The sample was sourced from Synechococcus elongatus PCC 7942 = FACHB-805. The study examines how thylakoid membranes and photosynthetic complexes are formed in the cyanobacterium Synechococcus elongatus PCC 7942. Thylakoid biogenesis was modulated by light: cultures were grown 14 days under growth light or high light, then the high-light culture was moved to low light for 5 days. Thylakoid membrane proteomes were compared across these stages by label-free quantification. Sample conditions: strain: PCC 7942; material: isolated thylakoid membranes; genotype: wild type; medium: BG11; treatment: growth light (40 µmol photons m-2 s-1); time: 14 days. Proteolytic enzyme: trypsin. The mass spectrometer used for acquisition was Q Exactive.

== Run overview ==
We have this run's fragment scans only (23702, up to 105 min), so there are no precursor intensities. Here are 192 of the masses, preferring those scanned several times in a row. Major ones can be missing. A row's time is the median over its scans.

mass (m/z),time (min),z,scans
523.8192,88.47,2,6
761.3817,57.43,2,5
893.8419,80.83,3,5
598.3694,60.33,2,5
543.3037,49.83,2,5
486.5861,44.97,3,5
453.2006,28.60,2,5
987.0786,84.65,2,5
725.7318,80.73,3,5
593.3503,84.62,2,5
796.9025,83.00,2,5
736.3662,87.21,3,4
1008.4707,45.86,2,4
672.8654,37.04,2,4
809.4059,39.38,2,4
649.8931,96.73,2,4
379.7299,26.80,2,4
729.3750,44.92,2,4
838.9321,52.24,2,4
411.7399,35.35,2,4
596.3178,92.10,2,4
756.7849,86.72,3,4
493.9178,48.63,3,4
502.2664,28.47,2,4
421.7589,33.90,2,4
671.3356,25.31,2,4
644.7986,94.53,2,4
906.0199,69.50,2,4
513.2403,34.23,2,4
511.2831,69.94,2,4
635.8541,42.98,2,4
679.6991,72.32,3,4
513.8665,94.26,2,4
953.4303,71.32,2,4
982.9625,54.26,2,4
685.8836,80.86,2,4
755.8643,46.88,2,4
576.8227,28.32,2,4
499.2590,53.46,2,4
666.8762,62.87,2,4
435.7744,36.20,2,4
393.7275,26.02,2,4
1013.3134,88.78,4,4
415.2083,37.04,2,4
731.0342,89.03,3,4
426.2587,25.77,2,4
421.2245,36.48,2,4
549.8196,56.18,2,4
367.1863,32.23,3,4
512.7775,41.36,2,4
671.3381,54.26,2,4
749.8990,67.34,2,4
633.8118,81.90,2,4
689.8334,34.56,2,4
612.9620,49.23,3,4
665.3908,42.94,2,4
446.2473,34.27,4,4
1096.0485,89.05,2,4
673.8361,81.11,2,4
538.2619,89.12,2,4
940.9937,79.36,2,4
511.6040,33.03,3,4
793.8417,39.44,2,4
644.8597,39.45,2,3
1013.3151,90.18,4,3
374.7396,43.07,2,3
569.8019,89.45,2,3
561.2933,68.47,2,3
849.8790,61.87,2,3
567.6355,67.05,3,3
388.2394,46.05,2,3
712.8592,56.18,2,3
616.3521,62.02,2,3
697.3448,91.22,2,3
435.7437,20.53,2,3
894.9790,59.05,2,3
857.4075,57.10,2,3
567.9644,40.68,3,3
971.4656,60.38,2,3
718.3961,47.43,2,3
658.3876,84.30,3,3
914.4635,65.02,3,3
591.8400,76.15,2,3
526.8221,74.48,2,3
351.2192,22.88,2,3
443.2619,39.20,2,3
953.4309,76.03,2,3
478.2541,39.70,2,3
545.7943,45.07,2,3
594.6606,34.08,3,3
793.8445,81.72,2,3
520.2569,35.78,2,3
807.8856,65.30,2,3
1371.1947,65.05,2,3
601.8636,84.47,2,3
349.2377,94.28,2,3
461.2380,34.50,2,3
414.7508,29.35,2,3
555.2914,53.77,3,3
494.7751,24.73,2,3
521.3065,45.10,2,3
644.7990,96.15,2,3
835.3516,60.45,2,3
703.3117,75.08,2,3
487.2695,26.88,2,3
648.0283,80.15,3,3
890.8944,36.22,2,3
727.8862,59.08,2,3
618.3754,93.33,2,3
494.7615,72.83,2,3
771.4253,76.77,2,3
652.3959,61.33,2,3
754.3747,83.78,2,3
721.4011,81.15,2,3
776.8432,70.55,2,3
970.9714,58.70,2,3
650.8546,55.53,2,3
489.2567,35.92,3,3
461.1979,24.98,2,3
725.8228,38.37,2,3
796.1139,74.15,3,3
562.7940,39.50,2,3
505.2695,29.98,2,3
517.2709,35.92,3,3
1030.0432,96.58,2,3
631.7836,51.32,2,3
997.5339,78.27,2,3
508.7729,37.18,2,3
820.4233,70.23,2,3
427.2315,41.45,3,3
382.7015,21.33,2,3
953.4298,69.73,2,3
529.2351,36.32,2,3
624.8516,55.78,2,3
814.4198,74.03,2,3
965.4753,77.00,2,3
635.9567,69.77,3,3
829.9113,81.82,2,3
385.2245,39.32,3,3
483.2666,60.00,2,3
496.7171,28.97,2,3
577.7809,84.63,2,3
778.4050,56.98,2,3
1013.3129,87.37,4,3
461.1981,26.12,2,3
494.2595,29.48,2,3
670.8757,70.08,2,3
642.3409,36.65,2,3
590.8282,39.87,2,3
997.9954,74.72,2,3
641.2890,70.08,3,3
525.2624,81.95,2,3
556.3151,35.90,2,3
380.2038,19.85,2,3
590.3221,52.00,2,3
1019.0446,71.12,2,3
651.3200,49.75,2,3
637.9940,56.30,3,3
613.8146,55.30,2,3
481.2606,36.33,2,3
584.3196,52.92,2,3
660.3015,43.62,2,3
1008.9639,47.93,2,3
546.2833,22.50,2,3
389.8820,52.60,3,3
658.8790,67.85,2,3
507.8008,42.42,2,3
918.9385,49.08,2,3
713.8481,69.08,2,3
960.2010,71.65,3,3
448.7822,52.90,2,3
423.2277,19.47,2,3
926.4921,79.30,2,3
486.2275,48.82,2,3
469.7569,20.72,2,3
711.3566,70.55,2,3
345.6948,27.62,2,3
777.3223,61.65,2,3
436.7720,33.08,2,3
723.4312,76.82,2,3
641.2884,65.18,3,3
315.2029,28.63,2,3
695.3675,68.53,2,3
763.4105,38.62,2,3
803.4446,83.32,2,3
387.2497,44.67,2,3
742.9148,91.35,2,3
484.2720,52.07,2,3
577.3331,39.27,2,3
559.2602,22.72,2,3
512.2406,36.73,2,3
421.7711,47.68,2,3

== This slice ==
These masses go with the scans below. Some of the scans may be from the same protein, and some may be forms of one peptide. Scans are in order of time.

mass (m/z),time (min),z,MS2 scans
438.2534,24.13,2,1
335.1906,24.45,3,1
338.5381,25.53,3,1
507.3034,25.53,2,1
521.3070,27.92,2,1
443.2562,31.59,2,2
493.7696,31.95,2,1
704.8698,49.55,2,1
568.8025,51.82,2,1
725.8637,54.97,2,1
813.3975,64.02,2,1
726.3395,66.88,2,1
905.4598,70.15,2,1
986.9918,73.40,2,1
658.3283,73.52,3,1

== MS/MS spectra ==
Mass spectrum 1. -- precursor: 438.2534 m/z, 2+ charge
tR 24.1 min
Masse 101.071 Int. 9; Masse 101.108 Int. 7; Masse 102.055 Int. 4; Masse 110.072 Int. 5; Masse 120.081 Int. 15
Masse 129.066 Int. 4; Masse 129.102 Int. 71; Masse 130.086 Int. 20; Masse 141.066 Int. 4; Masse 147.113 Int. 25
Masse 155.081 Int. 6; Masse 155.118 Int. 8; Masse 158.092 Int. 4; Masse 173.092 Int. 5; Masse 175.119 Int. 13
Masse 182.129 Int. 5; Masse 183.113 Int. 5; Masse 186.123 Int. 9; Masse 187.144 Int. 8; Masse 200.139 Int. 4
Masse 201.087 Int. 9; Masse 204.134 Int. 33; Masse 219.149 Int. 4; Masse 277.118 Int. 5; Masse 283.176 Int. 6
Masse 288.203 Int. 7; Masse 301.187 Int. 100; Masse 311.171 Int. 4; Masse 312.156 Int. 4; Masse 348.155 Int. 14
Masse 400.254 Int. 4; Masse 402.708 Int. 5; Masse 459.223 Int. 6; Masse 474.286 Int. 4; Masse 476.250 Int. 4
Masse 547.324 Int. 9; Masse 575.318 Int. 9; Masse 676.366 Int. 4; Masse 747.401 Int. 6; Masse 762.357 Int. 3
Best candidate: KAEFVPGK
Match confidence: 99%
Runners-up: none
Peak labels:
a1 101.11
E immonium 102.06
F immonium 120.08
y1-H2O 129.10
y1-NH3 130.09
y1 147.11
int(PG) 155.08
int(AE-CO) 173.09
b2-H2O 182.13
b2-NH3 183.11
y2-H2O 186.12
b2 200.14
int(AE) 201.09
y2 204.13
int(EF) 277.12
y3-H2O 283.18
y3 301.19
b3-H2O 311.17
b3-NH3 312.16
int(AEF) 348.16
y4 400.25
b4-NH3 459.22
b4 476.25
y5 547.32
b5 575.32
y6 676.37
y7 747.40

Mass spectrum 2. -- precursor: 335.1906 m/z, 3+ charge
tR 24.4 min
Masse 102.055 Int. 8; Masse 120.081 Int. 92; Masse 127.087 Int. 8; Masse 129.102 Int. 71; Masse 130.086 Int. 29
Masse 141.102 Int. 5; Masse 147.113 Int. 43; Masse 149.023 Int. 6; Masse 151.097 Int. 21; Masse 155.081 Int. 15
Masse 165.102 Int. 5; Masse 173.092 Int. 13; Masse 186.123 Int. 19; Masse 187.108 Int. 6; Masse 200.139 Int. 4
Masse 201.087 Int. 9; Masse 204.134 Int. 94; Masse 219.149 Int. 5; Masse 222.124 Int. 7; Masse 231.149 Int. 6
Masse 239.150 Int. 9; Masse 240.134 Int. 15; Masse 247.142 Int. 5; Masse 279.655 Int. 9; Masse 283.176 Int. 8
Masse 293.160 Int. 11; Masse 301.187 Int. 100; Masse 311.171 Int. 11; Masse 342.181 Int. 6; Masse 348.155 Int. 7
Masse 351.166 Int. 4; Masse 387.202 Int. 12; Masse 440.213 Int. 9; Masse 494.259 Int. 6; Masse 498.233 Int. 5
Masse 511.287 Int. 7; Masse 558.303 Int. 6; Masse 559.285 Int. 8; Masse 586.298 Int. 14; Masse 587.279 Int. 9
Against scan 1, the neutral mass is about 128.06 Da heavier. The peaks in common include that scan's y1, y2 and y3.
Best candidate: QKAEFVPGK
Match confidence: 90%
Runners-up: none
Peak labels:
E immonium 102.06
b2-H2O^2+ 120.08
int(PG-CO) 127.09
y1-H2O 129.10
y1-NH3 130.09
y1 147.11
y3^2+ 151.10
int(PG) 155.08
int(AE-CO) 173.09
y2-H2O 186.12
y2-NH3 187.11
int(KA) 200.14
int(AE) 201.09
y2 204.13
int(FV-CO) 219.15
b2-H2O 239.15
b2-NH3 240.13
int(FV) 247.14
y3-H2O 283.18
y3 301.19
b3-NH3 311.17
int(AEF) 348.16
b4-NH3 440.21
b5-H2O 586.30
b5-NH3 587.28

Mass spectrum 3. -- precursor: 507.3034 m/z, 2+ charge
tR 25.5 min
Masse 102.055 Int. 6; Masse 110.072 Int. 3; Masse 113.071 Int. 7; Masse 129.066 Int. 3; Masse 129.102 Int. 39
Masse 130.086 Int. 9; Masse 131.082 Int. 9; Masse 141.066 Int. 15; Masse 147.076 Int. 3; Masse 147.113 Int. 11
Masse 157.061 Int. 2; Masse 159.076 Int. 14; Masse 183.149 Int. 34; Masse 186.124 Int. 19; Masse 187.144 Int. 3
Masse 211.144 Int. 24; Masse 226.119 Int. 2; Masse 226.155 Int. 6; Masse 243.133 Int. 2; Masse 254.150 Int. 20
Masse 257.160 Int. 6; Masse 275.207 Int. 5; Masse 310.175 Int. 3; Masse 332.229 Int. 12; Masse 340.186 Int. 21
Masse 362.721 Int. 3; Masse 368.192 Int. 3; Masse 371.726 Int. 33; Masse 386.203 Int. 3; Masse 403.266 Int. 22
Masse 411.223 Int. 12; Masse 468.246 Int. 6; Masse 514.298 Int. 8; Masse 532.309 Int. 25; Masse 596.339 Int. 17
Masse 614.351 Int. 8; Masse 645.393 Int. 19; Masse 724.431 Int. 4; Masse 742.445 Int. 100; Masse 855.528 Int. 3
Best candidate: GTIPLEAGKK
Match confidence: 99%
Runners-up: none
Peak labels:
E immonium 102.06
int(AG) 129.07
y1-H2O 129.10
y1-NH3 130.09
a2 131.08
b2-H2O 141.07
y1 147.11
b2 159.08
int(IP-CO) 183.15
int(GK) 186.12
int(IP) 211.14
int(LE) 243.13
b3-H2O 254.15
int(AGK) 257.16
y2 275.21
y3 332.23
int(PLE) 340.19
y7-H2O^2+ 362.72
y7^2+ 371.73
int(EAGK) 386.20
y4 403.27
int(PLEA) 411.22
int(PLEAG) 468.25
y5-H2O 514.30
y5 532.31
int(PLEAGK) 596.34
y6 645.39
y7-H2O 724.43
y7 742.45
y8 855.53

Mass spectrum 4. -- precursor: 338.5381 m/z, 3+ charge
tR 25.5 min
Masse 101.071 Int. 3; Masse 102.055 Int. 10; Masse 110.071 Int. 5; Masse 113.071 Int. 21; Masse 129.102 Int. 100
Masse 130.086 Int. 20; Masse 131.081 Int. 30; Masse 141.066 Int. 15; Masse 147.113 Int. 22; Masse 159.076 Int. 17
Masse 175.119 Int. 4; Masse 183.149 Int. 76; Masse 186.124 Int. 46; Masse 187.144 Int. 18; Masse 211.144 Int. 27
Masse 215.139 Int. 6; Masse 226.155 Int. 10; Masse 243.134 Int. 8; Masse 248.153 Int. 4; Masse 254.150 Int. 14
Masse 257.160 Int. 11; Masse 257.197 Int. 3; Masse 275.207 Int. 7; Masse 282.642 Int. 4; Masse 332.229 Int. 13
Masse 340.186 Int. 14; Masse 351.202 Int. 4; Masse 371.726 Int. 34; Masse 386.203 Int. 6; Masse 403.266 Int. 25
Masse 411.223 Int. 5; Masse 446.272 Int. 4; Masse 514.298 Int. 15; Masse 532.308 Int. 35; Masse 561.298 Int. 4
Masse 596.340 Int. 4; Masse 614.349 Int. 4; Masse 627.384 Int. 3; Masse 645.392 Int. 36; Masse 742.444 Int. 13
Same neutral mass as scan 3, at another charge and at about the same time. The peaks in common include scan 3's y1, y2, y3, y4, y5, y6, y7 and y7^2+.
Best candidate: GTIPLEAGKK
Match confidence: 99%
Runners-up: none
Peak labels:
E immonium 102.06
y1-H2O 129.10
y1-NH3 130.09
a2 131.08
b2-H2O 141.07
y1 147.11
b2 159.08
int(IP-CO) 183.15
int(GK) 186.12
int(TI-CO) 187.14
int(IP) 211.14
int(TI) 215.14
int(LE) 243.13
y7^3+ 248.15
b3-H2O 254.15
int(AGK) 257.16
y2-H2O 257.20
y2 275.21
y3 332.23
int(PLE) 340.19
b4-H2O 351.20
y7^2+ 371.73
int(EAGK) 386.20
y4 403.27
int(PLEA) 411.22
y5-H2O 514.30
y5 532.31
int(PLEAGK) 596.34
y6-H2O 627.38
y6 645.39
y7 742.44

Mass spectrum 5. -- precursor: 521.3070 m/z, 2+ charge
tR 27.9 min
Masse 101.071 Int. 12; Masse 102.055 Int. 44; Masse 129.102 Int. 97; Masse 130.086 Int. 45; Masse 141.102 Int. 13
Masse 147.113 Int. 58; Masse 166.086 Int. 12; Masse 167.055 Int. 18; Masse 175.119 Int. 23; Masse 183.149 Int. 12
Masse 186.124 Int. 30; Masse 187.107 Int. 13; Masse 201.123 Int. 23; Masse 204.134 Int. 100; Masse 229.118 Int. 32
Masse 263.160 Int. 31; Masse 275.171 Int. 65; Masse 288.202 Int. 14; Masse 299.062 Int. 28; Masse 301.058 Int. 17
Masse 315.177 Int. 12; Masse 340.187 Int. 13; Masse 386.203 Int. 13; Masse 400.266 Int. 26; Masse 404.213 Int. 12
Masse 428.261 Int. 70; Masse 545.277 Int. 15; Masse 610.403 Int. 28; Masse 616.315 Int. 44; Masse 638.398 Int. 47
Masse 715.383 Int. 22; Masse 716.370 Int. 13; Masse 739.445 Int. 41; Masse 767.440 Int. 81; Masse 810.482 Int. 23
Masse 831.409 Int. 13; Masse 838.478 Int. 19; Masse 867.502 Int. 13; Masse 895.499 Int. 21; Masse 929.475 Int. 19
Best candidate: RGTIPLEAGK
Match confidence: 99%
Runners-up: none
Peak labels:
E immonium 102.06
y1-H2O 129.10
y1-NH3 130.09
y1 147.11
y2-H2O 186.12
y2-NH3 187.11
y2 204.13
b5^2+ 263.16
y3 275.17
b3 315.18
int(PLE) 340.19
y4-H2O 386.20
a4 400.27
y4 404.21
b4 428.26
a6 610.40
b6 638.40
a7 739.45
b7 767.44
a8 810.48
b8 838.48
a9 867.50
b9 895.50

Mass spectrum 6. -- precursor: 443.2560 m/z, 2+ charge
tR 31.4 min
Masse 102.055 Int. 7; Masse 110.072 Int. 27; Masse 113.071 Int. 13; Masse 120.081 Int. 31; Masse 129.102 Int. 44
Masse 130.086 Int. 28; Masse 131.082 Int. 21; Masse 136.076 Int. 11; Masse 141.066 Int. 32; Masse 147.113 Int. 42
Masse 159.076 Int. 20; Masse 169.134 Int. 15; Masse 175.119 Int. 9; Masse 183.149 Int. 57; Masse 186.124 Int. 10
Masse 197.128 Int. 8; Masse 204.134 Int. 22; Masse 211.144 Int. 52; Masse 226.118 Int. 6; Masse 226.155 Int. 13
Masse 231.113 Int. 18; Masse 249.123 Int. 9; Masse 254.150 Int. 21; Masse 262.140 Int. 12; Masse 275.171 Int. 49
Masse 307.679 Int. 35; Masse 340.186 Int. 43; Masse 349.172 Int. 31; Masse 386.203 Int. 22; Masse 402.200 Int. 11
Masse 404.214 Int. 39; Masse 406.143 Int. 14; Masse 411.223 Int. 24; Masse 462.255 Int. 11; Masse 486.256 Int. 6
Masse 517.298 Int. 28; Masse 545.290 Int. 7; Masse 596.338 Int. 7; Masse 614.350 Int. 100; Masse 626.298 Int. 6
Relative to scan 3, this peptide measures about 128.09 Da lighter. The peaks in common include that scan's b2 and y1. Shifted by that mass: that scan's y3 to 204.13 (y2 here), y4 to 275.17 (y3 here), y5 to 404.21 (y4 here), y6 to 517.30 (y5 here), y7 to 614.35 (y6 here).
Best candidate: GTIPLEAGK
Match confidence: 99%
Runners-up: none
Peak labels:
E immonium 102.06
y1-H2O 129.10
y1-NH3 130.09
a2 131.08
b2-H2O 141.07
y1 147.11
b2 159.08
int(IP-CO) 183.15
y2-H2O 186.12
y2 204.13
int(IP) 211.14
b3-H2O 254.15
y3 275.17
y6^2+ 307.68
int(PLE) 340.19
y4-H2O 386.20
y4 404.21
int(PLEA) 411.22
y5 517.30
y6-H2O 596.34
y6 614.35

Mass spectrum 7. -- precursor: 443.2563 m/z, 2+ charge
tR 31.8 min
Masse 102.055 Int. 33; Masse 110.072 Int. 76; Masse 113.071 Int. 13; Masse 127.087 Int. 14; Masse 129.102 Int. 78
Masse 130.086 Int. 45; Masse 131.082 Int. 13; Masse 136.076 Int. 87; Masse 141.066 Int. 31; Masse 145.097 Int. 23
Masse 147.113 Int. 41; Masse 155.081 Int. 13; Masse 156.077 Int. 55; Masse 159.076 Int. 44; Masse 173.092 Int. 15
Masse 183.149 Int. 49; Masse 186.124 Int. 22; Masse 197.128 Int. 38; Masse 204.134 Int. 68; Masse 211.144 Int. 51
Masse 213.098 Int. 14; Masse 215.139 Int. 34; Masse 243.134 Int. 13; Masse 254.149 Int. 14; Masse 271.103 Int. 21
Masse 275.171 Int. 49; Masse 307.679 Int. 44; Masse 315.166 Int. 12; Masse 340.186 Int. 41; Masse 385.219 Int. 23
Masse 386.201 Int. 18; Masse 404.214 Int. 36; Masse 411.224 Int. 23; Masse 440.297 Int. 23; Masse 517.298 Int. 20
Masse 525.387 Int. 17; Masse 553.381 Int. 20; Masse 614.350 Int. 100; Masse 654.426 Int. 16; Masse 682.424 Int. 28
The same precursor as scan 6 and at about the same time. Recurring here: scan 6's b2, y1, y2, y3, y4, y5, y6 and y6^2+.
Best candidate: GTIPLEAGK
Match confidence: 99%
Runners-up: none
Peak labels:
E immonium 102.06
y1-H2O 129.10
y1-NH3 130.09
a2 131.08
b2-H2O 141.07
y1 147.11
b2 159.08
y2-H2O 186.12
y2 204.13
b3-H2O 254.15
y3 275.17
y6^2+ 307.68
int(PLE) 340.19
y4-H2O 386.20
y4 404.21
int(PLEA) 411.22
y5 517.30
y6 614.35

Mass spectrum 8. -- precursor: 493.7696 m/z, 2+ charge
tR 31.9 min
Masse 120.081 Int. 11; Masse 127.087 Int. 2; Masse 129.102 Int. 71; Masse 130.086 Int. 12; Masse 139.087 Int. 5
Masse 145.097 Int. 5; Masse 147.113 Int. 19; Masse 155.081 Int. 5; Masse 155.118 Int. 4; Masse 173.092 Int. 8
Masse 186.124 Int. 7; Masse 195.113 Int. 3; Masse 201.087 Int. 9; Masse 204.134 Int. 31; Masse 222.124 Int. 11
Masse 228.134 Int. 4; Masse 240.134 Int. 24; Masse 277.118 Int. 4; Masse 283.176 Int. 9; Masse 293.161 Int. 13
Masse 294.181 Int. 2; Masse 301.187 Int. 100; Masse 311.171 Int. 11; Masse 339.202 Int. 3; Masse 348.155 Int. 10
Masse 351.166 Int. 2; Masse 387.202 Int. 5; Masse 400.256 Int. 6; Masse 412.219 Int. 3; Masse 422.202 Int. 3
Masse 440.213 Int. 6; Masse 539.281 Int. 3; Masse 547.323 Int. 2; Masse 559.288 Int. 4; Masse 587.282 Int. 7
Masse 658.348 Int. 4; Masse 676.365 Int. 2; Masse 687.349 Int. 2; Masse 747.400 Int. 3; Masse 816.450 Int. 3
Compared with scan 2, this peptide measures about 17.03 Da lighter. Recurring here: that scan's y1, y2 and y3.
Best candidate: (-17.03)-QKAEFVPGK
Match confidence: 99%
Runners-up: none
Peak labels:
F immonium 120.08
int(PG-CO) 127.09
y1-H2O 129.10
y1-NH3 130.09
y1 147.11
int(PG) 155.08
int(AE-CO) 173.09
y2-H2O 186.12
int(AE) 201.09
y2 204.13
b2-H2O 222.12
b2 240.13
int(EF) 277.12
a3 283.18
b3-H2O 293.16
y3 301.19
b3 311.17
int(AEF) 348.16
y4 400.26
a4 412.22
b4-H2O 422.20
b4 440.21
y5 547.32
a5 559.29
b5 587.28
y6 676.37
y7 747.40

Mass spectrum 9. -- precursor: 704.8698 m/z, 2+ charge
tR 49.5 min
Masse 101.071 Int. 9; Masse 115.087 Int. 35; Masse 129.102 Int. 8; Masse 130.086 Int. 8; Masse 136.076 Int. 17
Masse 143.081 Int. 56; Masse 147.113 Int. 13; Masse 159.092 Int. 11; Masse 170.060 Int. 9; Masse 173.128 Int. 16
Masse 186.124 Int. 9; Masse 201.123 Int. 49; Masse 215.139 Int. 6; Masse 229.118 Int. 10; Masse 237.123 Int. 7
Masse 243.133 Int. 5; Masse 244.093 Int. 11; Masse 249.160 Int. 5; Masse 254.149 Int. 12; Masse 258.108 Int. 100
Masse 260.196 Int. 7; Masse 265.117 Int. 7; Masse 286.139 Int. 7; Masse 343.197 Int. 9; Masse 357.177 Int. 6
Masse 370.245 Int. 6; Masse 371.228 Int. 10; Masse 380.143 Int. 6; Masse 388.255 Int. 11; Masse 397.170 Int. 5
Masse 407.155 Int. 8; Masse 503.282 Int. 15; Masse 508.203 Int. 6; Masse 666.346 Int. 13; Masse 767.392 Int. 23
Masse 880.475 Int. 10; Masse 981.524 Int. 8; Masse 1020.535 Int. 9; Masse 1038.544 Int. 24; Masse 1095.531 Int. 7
Best candidate: AADLGTLTYDQIK
Match confidence: 99%
Runners-up: none
Peak labels:
Q immonium 101.07
a2 115.09
y1-H2O 129.10
y1-NH3 130.09
Y immonium 136.08
b2 143.08
y1 147.11
int(DL-CO) 201.12
int(TL) 215.14
int(DL) 229.12
int(TY-CO) 237.12
int(DQ) 244.09
b3 258.11
y2 260.20
int(TY) 265.12
int(DLG) 286.14
int(DQI) 357.18
y3-H2O 370.25
y3-NH3 371.23
int(TYD) 380.14
y3 388.26
int(YDQ) 407.16
y4 503.28
int(TYDQ) 508.20
y5 666.35
y6 767.39
y7 880.48
y8 981.52
y9-H2O 1020.54
y9 1038.54

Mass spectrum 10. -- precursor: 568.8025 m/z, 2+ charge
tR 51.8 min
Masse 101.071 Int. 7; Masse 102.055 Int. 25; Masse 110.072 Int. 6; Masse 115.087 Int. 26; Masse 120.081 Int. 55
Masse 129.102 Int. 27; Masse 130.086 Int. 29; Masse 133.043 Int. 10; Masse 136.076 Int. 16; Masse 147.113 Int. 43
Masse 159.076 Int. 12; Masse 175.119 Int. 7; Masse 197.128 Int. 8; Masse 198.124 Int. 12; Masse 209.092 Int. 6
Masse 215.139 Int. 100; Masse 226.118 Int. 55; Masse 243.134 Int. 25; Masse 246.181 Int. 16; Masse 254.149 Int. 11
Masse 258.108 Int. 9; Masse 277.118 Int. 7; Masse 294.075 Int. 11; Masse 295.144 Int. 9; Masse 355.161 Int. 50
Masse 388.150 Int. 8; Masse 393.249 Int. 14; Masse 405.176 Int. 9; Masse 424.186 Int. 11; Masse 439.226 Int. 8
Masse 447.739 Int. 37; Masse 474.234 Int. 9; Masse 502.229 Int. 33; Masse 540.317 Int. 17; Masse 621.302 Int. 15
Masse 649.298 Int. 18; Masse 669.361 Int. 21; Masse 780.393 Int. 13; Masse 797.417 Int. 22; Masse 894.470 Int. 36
Best candidate: LEPQEFFVK
Match confidence: 99%
Runners-up: none
Peak labels:
Q immonium 101.07
E immonium 102.06
F immonium 120.08
y1-H2O 129.10
y1-NH3 130.09
y1 147.11
int(PQ-CO) 198.12
a2 215.14
int(PQ) 226.12
b2 243.13
y2 246.18
int(QE) 258.11
int(EF) 277.12
int(FF) 295.14
int(EPQ) 355.16
y3 393.25
int(QEF) 405.18
int(EFF) 424.19
y7-NH3^2+ 439.23
y7^2+ 447.74
int(PQEF) 502.23
y4 540.32
int(PQEFF) 649.30
y5 669.36
y6-NH3 780.39
y6 797.42
y7 894.47

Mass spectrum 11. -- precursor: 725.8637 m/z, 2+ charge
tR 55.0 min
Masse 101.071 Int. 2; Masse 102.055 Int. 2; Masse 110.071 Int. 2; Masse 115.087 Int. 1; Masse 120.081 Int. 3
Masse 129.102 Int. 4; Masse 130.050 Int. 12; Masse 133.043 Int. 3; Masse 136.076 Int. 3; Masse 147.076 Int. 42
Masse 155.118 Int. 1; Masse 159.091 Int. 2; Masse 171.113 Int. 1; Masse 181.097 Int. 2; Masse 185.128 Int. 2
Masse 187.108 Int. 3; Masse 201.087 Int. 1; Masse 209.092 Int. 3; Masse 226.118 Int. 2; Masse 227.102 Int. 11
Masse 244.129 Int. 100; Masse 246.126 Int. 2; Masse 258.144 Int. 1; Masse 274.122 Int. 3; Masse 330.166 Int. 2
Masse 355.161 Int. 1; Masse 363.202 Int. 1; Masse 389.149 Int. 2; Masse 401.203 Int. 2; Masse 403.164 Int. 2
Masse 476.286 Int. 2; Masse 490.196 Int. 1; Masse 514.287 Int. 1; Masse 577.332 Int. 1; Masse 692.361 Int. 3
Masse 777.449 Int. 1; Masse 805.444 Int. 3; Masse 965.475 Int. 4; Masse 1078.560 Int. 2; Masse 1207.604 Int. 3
Best candidate: KYALTDLC(+57.02)LEPQ
Match confidence: 99%
Runners-up: none
Peak labels:
Q immonium 101.07
E immonium 102.06
y1-NH3 130.05
C(cam) immonium 133.04
Y immonium 136.08
y1 147.08
int(AL) 185.13
y2-H2O 226.12
y2-NH3 227.10
y2 244.13
int(LC(+57.02)-CO) 246.13
int(LC(+57.02)) 274.12
int(LTD) 330.17
y3-H2O 355.16
b3 363.20
int(DLC(+57.02)) 389.15
int(ALTD) 401.20
int(C(+57.02)LE) 403.16
b4 476.29
int(TDLC(+57.02)) 490.20
b5 577.33
b6 692.36
a7 777.45
b7 805.44
b8 965.48
b9 1078.56
b10 1207.60

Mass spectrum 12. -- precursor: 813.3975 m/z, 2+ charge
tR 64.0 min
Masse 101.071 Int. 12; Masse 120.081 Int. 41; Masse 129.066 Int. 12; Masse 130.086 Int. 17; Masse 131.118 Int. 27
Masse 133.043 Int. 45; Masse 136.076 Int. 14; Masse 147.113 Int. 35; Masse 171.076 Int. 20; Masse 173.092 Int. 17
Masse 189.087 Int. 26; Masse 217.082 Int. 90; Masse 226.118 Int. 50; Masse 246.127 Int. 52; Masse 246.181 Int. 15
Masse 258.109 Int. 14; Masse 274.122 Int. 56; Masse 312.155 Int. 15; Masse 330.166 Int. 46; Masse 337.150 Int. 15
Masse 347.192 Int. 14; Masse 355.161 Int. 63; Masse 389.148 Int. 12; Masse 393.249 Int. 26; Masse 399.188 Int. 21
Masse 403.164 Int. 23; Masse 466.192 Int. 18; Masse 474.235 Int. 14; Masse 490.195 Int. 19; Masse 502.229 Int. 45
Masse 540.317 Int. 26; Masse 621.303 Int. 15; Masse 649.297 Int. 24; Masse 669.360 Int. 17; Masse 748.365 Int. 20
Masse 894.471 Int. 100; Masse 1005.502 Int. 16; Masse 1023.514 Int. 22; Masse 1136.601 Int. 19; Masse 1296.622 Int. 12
Compared with scan 10, this peptide measures about 489.19 Da heavier. Shared peaks include scan 10's y1, y2, y3, y4, y5 and y7.
Best candidate: TDLC(+57.02)LEPQEFFVK
Match confidence: 99%
Runners-up: none
Peak labels:
Q immonium 101.07
F immonium 120.08
y1-NH3 130.09
C(cam) immonium 133.04
y1 147.11
a2 189.09
b2 217.08
int(PQ) 226.12
int(LC(+57.02)-CO) 246.13
y2 246.18
int(QE) 258.11
int(LC(+57.02)) 274.12
b3-H2O 312.16
b3 330.17
int(EPQ-H2O) 337.15
int(EPQ) 355.16
int(DLC(+57.02)) 389.15
y3 393.25
int(C(+57.02)LE) 403.16
b4 490.20
int(DLC(+57.02)L) 502.23
y4 540.32
int(PQEFF) 649.30
y5 669.36
int(PQEFFV) 748.37
y7 894.47
y8-H2O 1005.50
y8 1023.51
y9 1136.60
y10 1296.62

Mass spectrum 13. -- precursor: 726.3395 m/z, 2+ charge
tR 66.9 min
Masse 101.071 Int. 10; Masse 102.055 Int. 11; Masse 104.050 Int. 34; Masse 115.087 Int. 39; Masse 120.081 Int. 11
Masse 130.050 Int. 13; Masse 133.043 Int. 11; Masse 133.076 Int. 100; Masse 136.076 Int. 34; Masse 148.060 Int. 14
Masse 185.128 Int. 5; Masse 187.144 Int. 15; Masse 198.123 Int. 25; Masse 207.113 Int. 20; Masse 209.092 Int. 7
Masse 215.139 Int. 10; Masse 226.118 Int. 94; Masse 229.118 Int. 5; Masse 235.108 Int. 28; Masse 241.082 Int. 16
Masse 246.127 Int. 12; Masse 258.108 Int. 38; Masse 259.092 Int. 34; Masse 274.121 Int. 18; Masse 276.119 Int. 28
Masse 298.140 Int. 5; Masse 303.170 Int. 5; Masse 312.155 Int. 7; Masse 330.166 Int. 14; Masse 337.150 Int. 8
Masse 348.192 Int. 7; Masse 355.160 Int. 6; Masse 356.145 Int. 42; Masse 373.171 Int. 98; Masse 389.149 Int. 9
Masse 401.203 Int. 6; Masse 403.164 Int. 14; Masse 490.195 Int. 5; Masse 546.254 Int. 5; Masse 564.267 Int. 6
Best candidate: YALTDLC(+57.02)LEPQE
Match confidence: 99%
Runners-up: none
Peak labels:
Q immonium 101.07
E immonium 102.06
y1-H2O 130.05
C(cam) immonium 133.04
Y immonium 136.08
y1 148.06
int(AL) 185.13
int(LT-CO) 187.14
int(PQ-CO) 198.12
a2 207.11
int(LT) 215.14
int(PQ) 226.12
int(DL) 229.12
b2 235.11
int(LC(+57.02)-CO) 246.13
y2-H2O 258.11
y2-NH3 259.09
int(LC(+57.02)) 274.12
y2 276.12
int(LTD-H2O) 312.16
int(LTD) 330.17
b3 348.19
y3-H2O 355.16
y3-NH3 356.15
y3 373.17
int(DLC(+57.02)) 389.15
int(ALTD) 401.20
int(C(+57.02)LE) 403.16
int(TDLC(+57.02)) 490.20
b5-H2O 546.25
b5 564.27

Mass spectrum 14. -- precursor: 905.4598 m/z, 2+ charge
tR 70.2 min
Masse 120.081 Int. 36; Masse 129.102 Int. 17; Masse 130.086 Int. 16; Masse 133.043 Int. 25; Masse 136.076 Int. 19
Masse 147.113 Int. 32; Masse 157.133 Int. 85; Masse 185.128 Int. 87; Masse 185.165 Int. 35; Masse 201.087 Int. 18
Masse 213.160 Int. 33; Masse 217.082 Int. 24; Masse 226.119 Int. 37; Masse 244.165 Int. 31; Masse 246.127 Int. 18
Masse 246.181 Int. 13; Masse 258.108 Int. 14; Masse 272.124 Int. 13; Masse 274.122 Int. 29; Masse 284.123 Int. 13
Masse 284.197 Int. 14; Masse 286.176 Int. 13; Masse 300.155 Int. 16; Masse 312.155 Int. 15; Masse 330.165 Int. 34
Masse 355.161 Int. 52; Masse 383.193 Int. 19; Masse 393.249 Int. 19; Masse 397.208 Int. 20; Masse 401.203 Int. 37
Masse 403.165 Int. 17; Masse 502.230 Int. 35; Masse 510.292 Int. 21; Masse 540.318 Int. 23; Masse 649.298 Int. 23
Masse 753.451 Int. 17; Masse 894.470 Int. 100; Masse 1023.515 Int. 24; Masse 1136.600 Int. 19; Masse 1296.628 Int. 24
Relative to scan 12, this peptide measures about 184.12 Da heavier. The peaks in common include scan 12's y1, y2, y3, y4, y7, y8, y9 and y10. Shifted by that mass: that scan's b2 to 401.20 (b4 here).
Best candidate: ALTDLC(+57.02)LEPQEFFVK
Match confidence: 99%
Runners-up: none
Peak labels:
F immonium 120.08
y1-H2O 129.10
y1-NH3 130.09
C(cam) immonium 133.04
y1 147.11
a2 157.13
b2 185.13
int(TD) 217.08
int(PQ) 226.12
int(LC(+57.02)-CO) 246.13
y2 246.18
int(QE) 258.11
int(LC(+57.02)) 274.12
b3 286.18
int(LTD-H2O) 312.16
int(LTD) 330.17
int(EPQ) 355.16
b4-H2O 383.19
y3 393.25
b4 401.20
int(C(+57.02)LE) 403.17
int(DLC(+57.02)L) 502.23
y4 540.32
int(PQEFF) 649.30
y7 894.47
y8 1023.52
y9 1136.60
y10 1296.63

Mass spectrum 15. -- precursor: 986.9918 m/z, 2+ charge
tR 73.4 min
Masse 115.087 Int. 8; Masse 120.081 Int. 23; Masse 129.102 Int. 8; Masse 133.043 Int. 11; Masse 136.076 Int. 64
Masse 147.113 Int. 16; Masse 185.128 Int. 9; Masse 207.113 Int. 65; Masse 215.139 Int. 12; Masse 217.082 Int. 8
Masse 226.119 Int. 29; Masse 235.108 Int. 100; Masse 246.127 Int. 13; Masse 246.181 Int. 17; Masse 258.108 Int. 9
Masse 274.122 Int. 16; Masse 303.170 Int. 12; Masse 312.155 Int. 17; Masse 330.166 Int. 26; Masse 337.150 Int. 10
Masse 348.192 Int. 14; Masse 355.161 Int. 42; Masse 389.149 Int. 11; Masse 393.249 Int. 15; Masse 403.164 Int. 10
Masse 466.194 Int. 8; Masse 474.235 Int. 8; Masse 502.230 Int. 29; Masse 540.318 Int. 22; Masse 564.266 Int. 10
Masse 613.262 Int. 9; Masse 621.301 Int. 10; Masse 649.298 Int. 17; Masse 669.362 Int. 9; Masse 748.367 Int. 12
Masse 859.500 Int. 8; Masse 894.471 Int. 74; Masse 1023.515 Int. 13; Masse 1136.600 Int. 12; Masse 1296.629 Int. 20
Compared with scan 14, the neutral mass is about 163.06 Da heavier. The peaks in common include that scan's y1, y2, y3, y4, y7, y8, y9 and y10. Moved by the same mass: that scan's b2 to 348.19 (b3 here), b4 to 564.27 (b5 here).
Best candidate: YALTDLC(+57.02)LEPQEFFVK
Match confidence: 99%
Runners-up: none
Peak labels:
F immonium 120.08
y1-H2O 129.10
C(cam) immonium 133.04
Y immonium 136.08
y1 147.11
int(AL) 185.13
a2 207.11
int(LT) 215.14
int(TD) 217.08
int(PQ) 226.12
b2 235.11
int(LC(+57.02)-CO) 246.13
y2 246.18
int(QE) 258.11
int(LC(+57.02)) 274.12
int(LTD-H2O) 312.16
int(LTD) 330.17
int(EPQ-H2O) 337.15
b3 348.19
int(EPQ) 355.16
int(DLC(+57.02)) 389.15
y3 393.25
int(C(+57.02)LE) 403.16
int(DLC(+57.02)L) 502.23
y4 540.32
b5 564.27
int(PQEFF) 649.30
y5 669.36
int(PQEFFV) 748.37
y7 894.47
y8 1023.52
y9 1136.60
y10 1296.63

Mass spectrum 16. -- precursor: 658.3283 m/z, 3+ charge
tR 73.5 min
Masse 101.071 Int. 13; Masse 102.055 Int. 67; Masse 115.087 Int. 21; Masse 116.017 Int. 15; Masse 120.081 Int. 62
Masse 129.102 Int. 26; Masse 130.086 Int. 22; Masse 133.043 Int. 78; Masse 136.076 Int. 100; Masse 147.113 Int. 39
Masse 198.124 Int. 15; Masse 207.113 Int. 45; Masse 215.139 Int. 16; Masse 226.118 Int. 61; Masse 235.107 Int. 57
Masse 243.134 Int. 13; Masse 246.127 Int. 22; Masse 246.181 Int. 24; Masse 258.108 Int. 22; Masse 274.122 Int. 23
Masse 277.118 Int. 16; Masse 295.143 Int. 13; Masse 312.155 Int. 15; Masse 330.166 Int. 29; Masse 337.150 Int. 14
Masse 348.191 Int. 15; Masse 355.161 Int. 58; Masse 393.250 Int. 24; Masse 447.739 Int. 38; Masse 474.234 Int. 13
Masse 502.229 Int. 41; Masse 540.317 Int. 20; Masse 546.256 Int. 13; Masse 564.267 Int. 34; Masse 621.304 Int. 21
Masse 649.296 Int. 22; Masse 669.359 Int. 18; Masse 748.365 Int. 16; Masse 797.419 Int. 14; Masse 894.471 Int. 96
Same neutral mass as scan 15, in a different charge state and at about the same time. The peaks in common include that scan's b3, b5, y1, y2, y3, y4, y5 and y7.
Best candidate: YALTDLC(+57.02)LEPQEFFVK
Match confidence: 99%
Runners-up: none
Peak labels:
Q immonium 101.07
E immonium 102.06
F immonium 120.08
y1-H2O 129.10
y1-NH3 130.09
C(cam) immonium 133.04
Y immonium 136.08
y1 147.11
int(PQ-CO) 198.12
a2 207.11
int(LT) 215.14
int(PQ) 226.12
b2 235.11
int(LE) 243.13
int(LC(+57.02)-CO) 246.13
y2 246.18
int(QE) 258.11
int(LC(+57.02)) 274.12
int(EF) 277.12
int(FF) 295.14
int(LTD-H2O) 312.16
int(LTD) 330.17
int(EPQ-H2O) 337.15
b3 348.19
int(EPQ) 355.16
y3 393.25
y7^2+ 447.74
int(DLC(+57.02)L) 502.23
y4 540.32
b5-H2O 546.26
b5 564.27
int(PQEFF) 649.30
y5 669.36
int(PQEFFV) 748.37
y6 797.42
y7 894.47

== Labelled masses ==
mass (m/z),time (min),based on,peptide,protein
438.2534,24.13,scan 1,KAEFVPGK,psbO
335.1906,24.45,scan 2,QKAEFVPGK,psbO
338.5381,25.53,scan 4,GTIPLEAGKK,psbO
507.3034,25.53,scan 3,GTIPLEAGKK,psbO
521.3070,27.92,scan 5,RGTIPLEAGK,psbO
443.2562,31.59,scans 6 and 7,GTIPLEAGK,psbO
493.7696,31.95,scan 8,(-17.03)-QKAEFVPGK,psbO
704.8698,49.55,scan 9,AADLGTLTYDQIK,psbO
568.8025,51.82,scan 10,LEPQEFFVK,psbO
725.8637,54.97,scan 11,KYALTDLC(+57.02)LEPQ,psbO
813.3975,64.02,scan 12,TDLC(+57.02)LEPQEFFVK,psbO
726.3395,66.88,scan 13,YALTDLC(+57.02)LEPQE,psbO
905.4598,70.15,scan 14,ALTDLC(+57.02)LEPQEFFVK,psbO
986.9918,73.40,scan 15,YALTDLC(+57.02)LEPQEFFVK,psbO
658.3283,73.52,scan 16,YALTDLC(+57.02)LEPQEFFVK,psbO

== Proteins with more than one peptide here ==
- Scans 1, 2, 3, 4, 5, 6, 7, 8, 9, 10, 11, 12, 13, 14, 15 and 16: 12 peptides of Photosystem II extrinsic protein O (psbO, P11472). These scans cover residues 27-39, 55-81 and 89-97 of its 277 residues.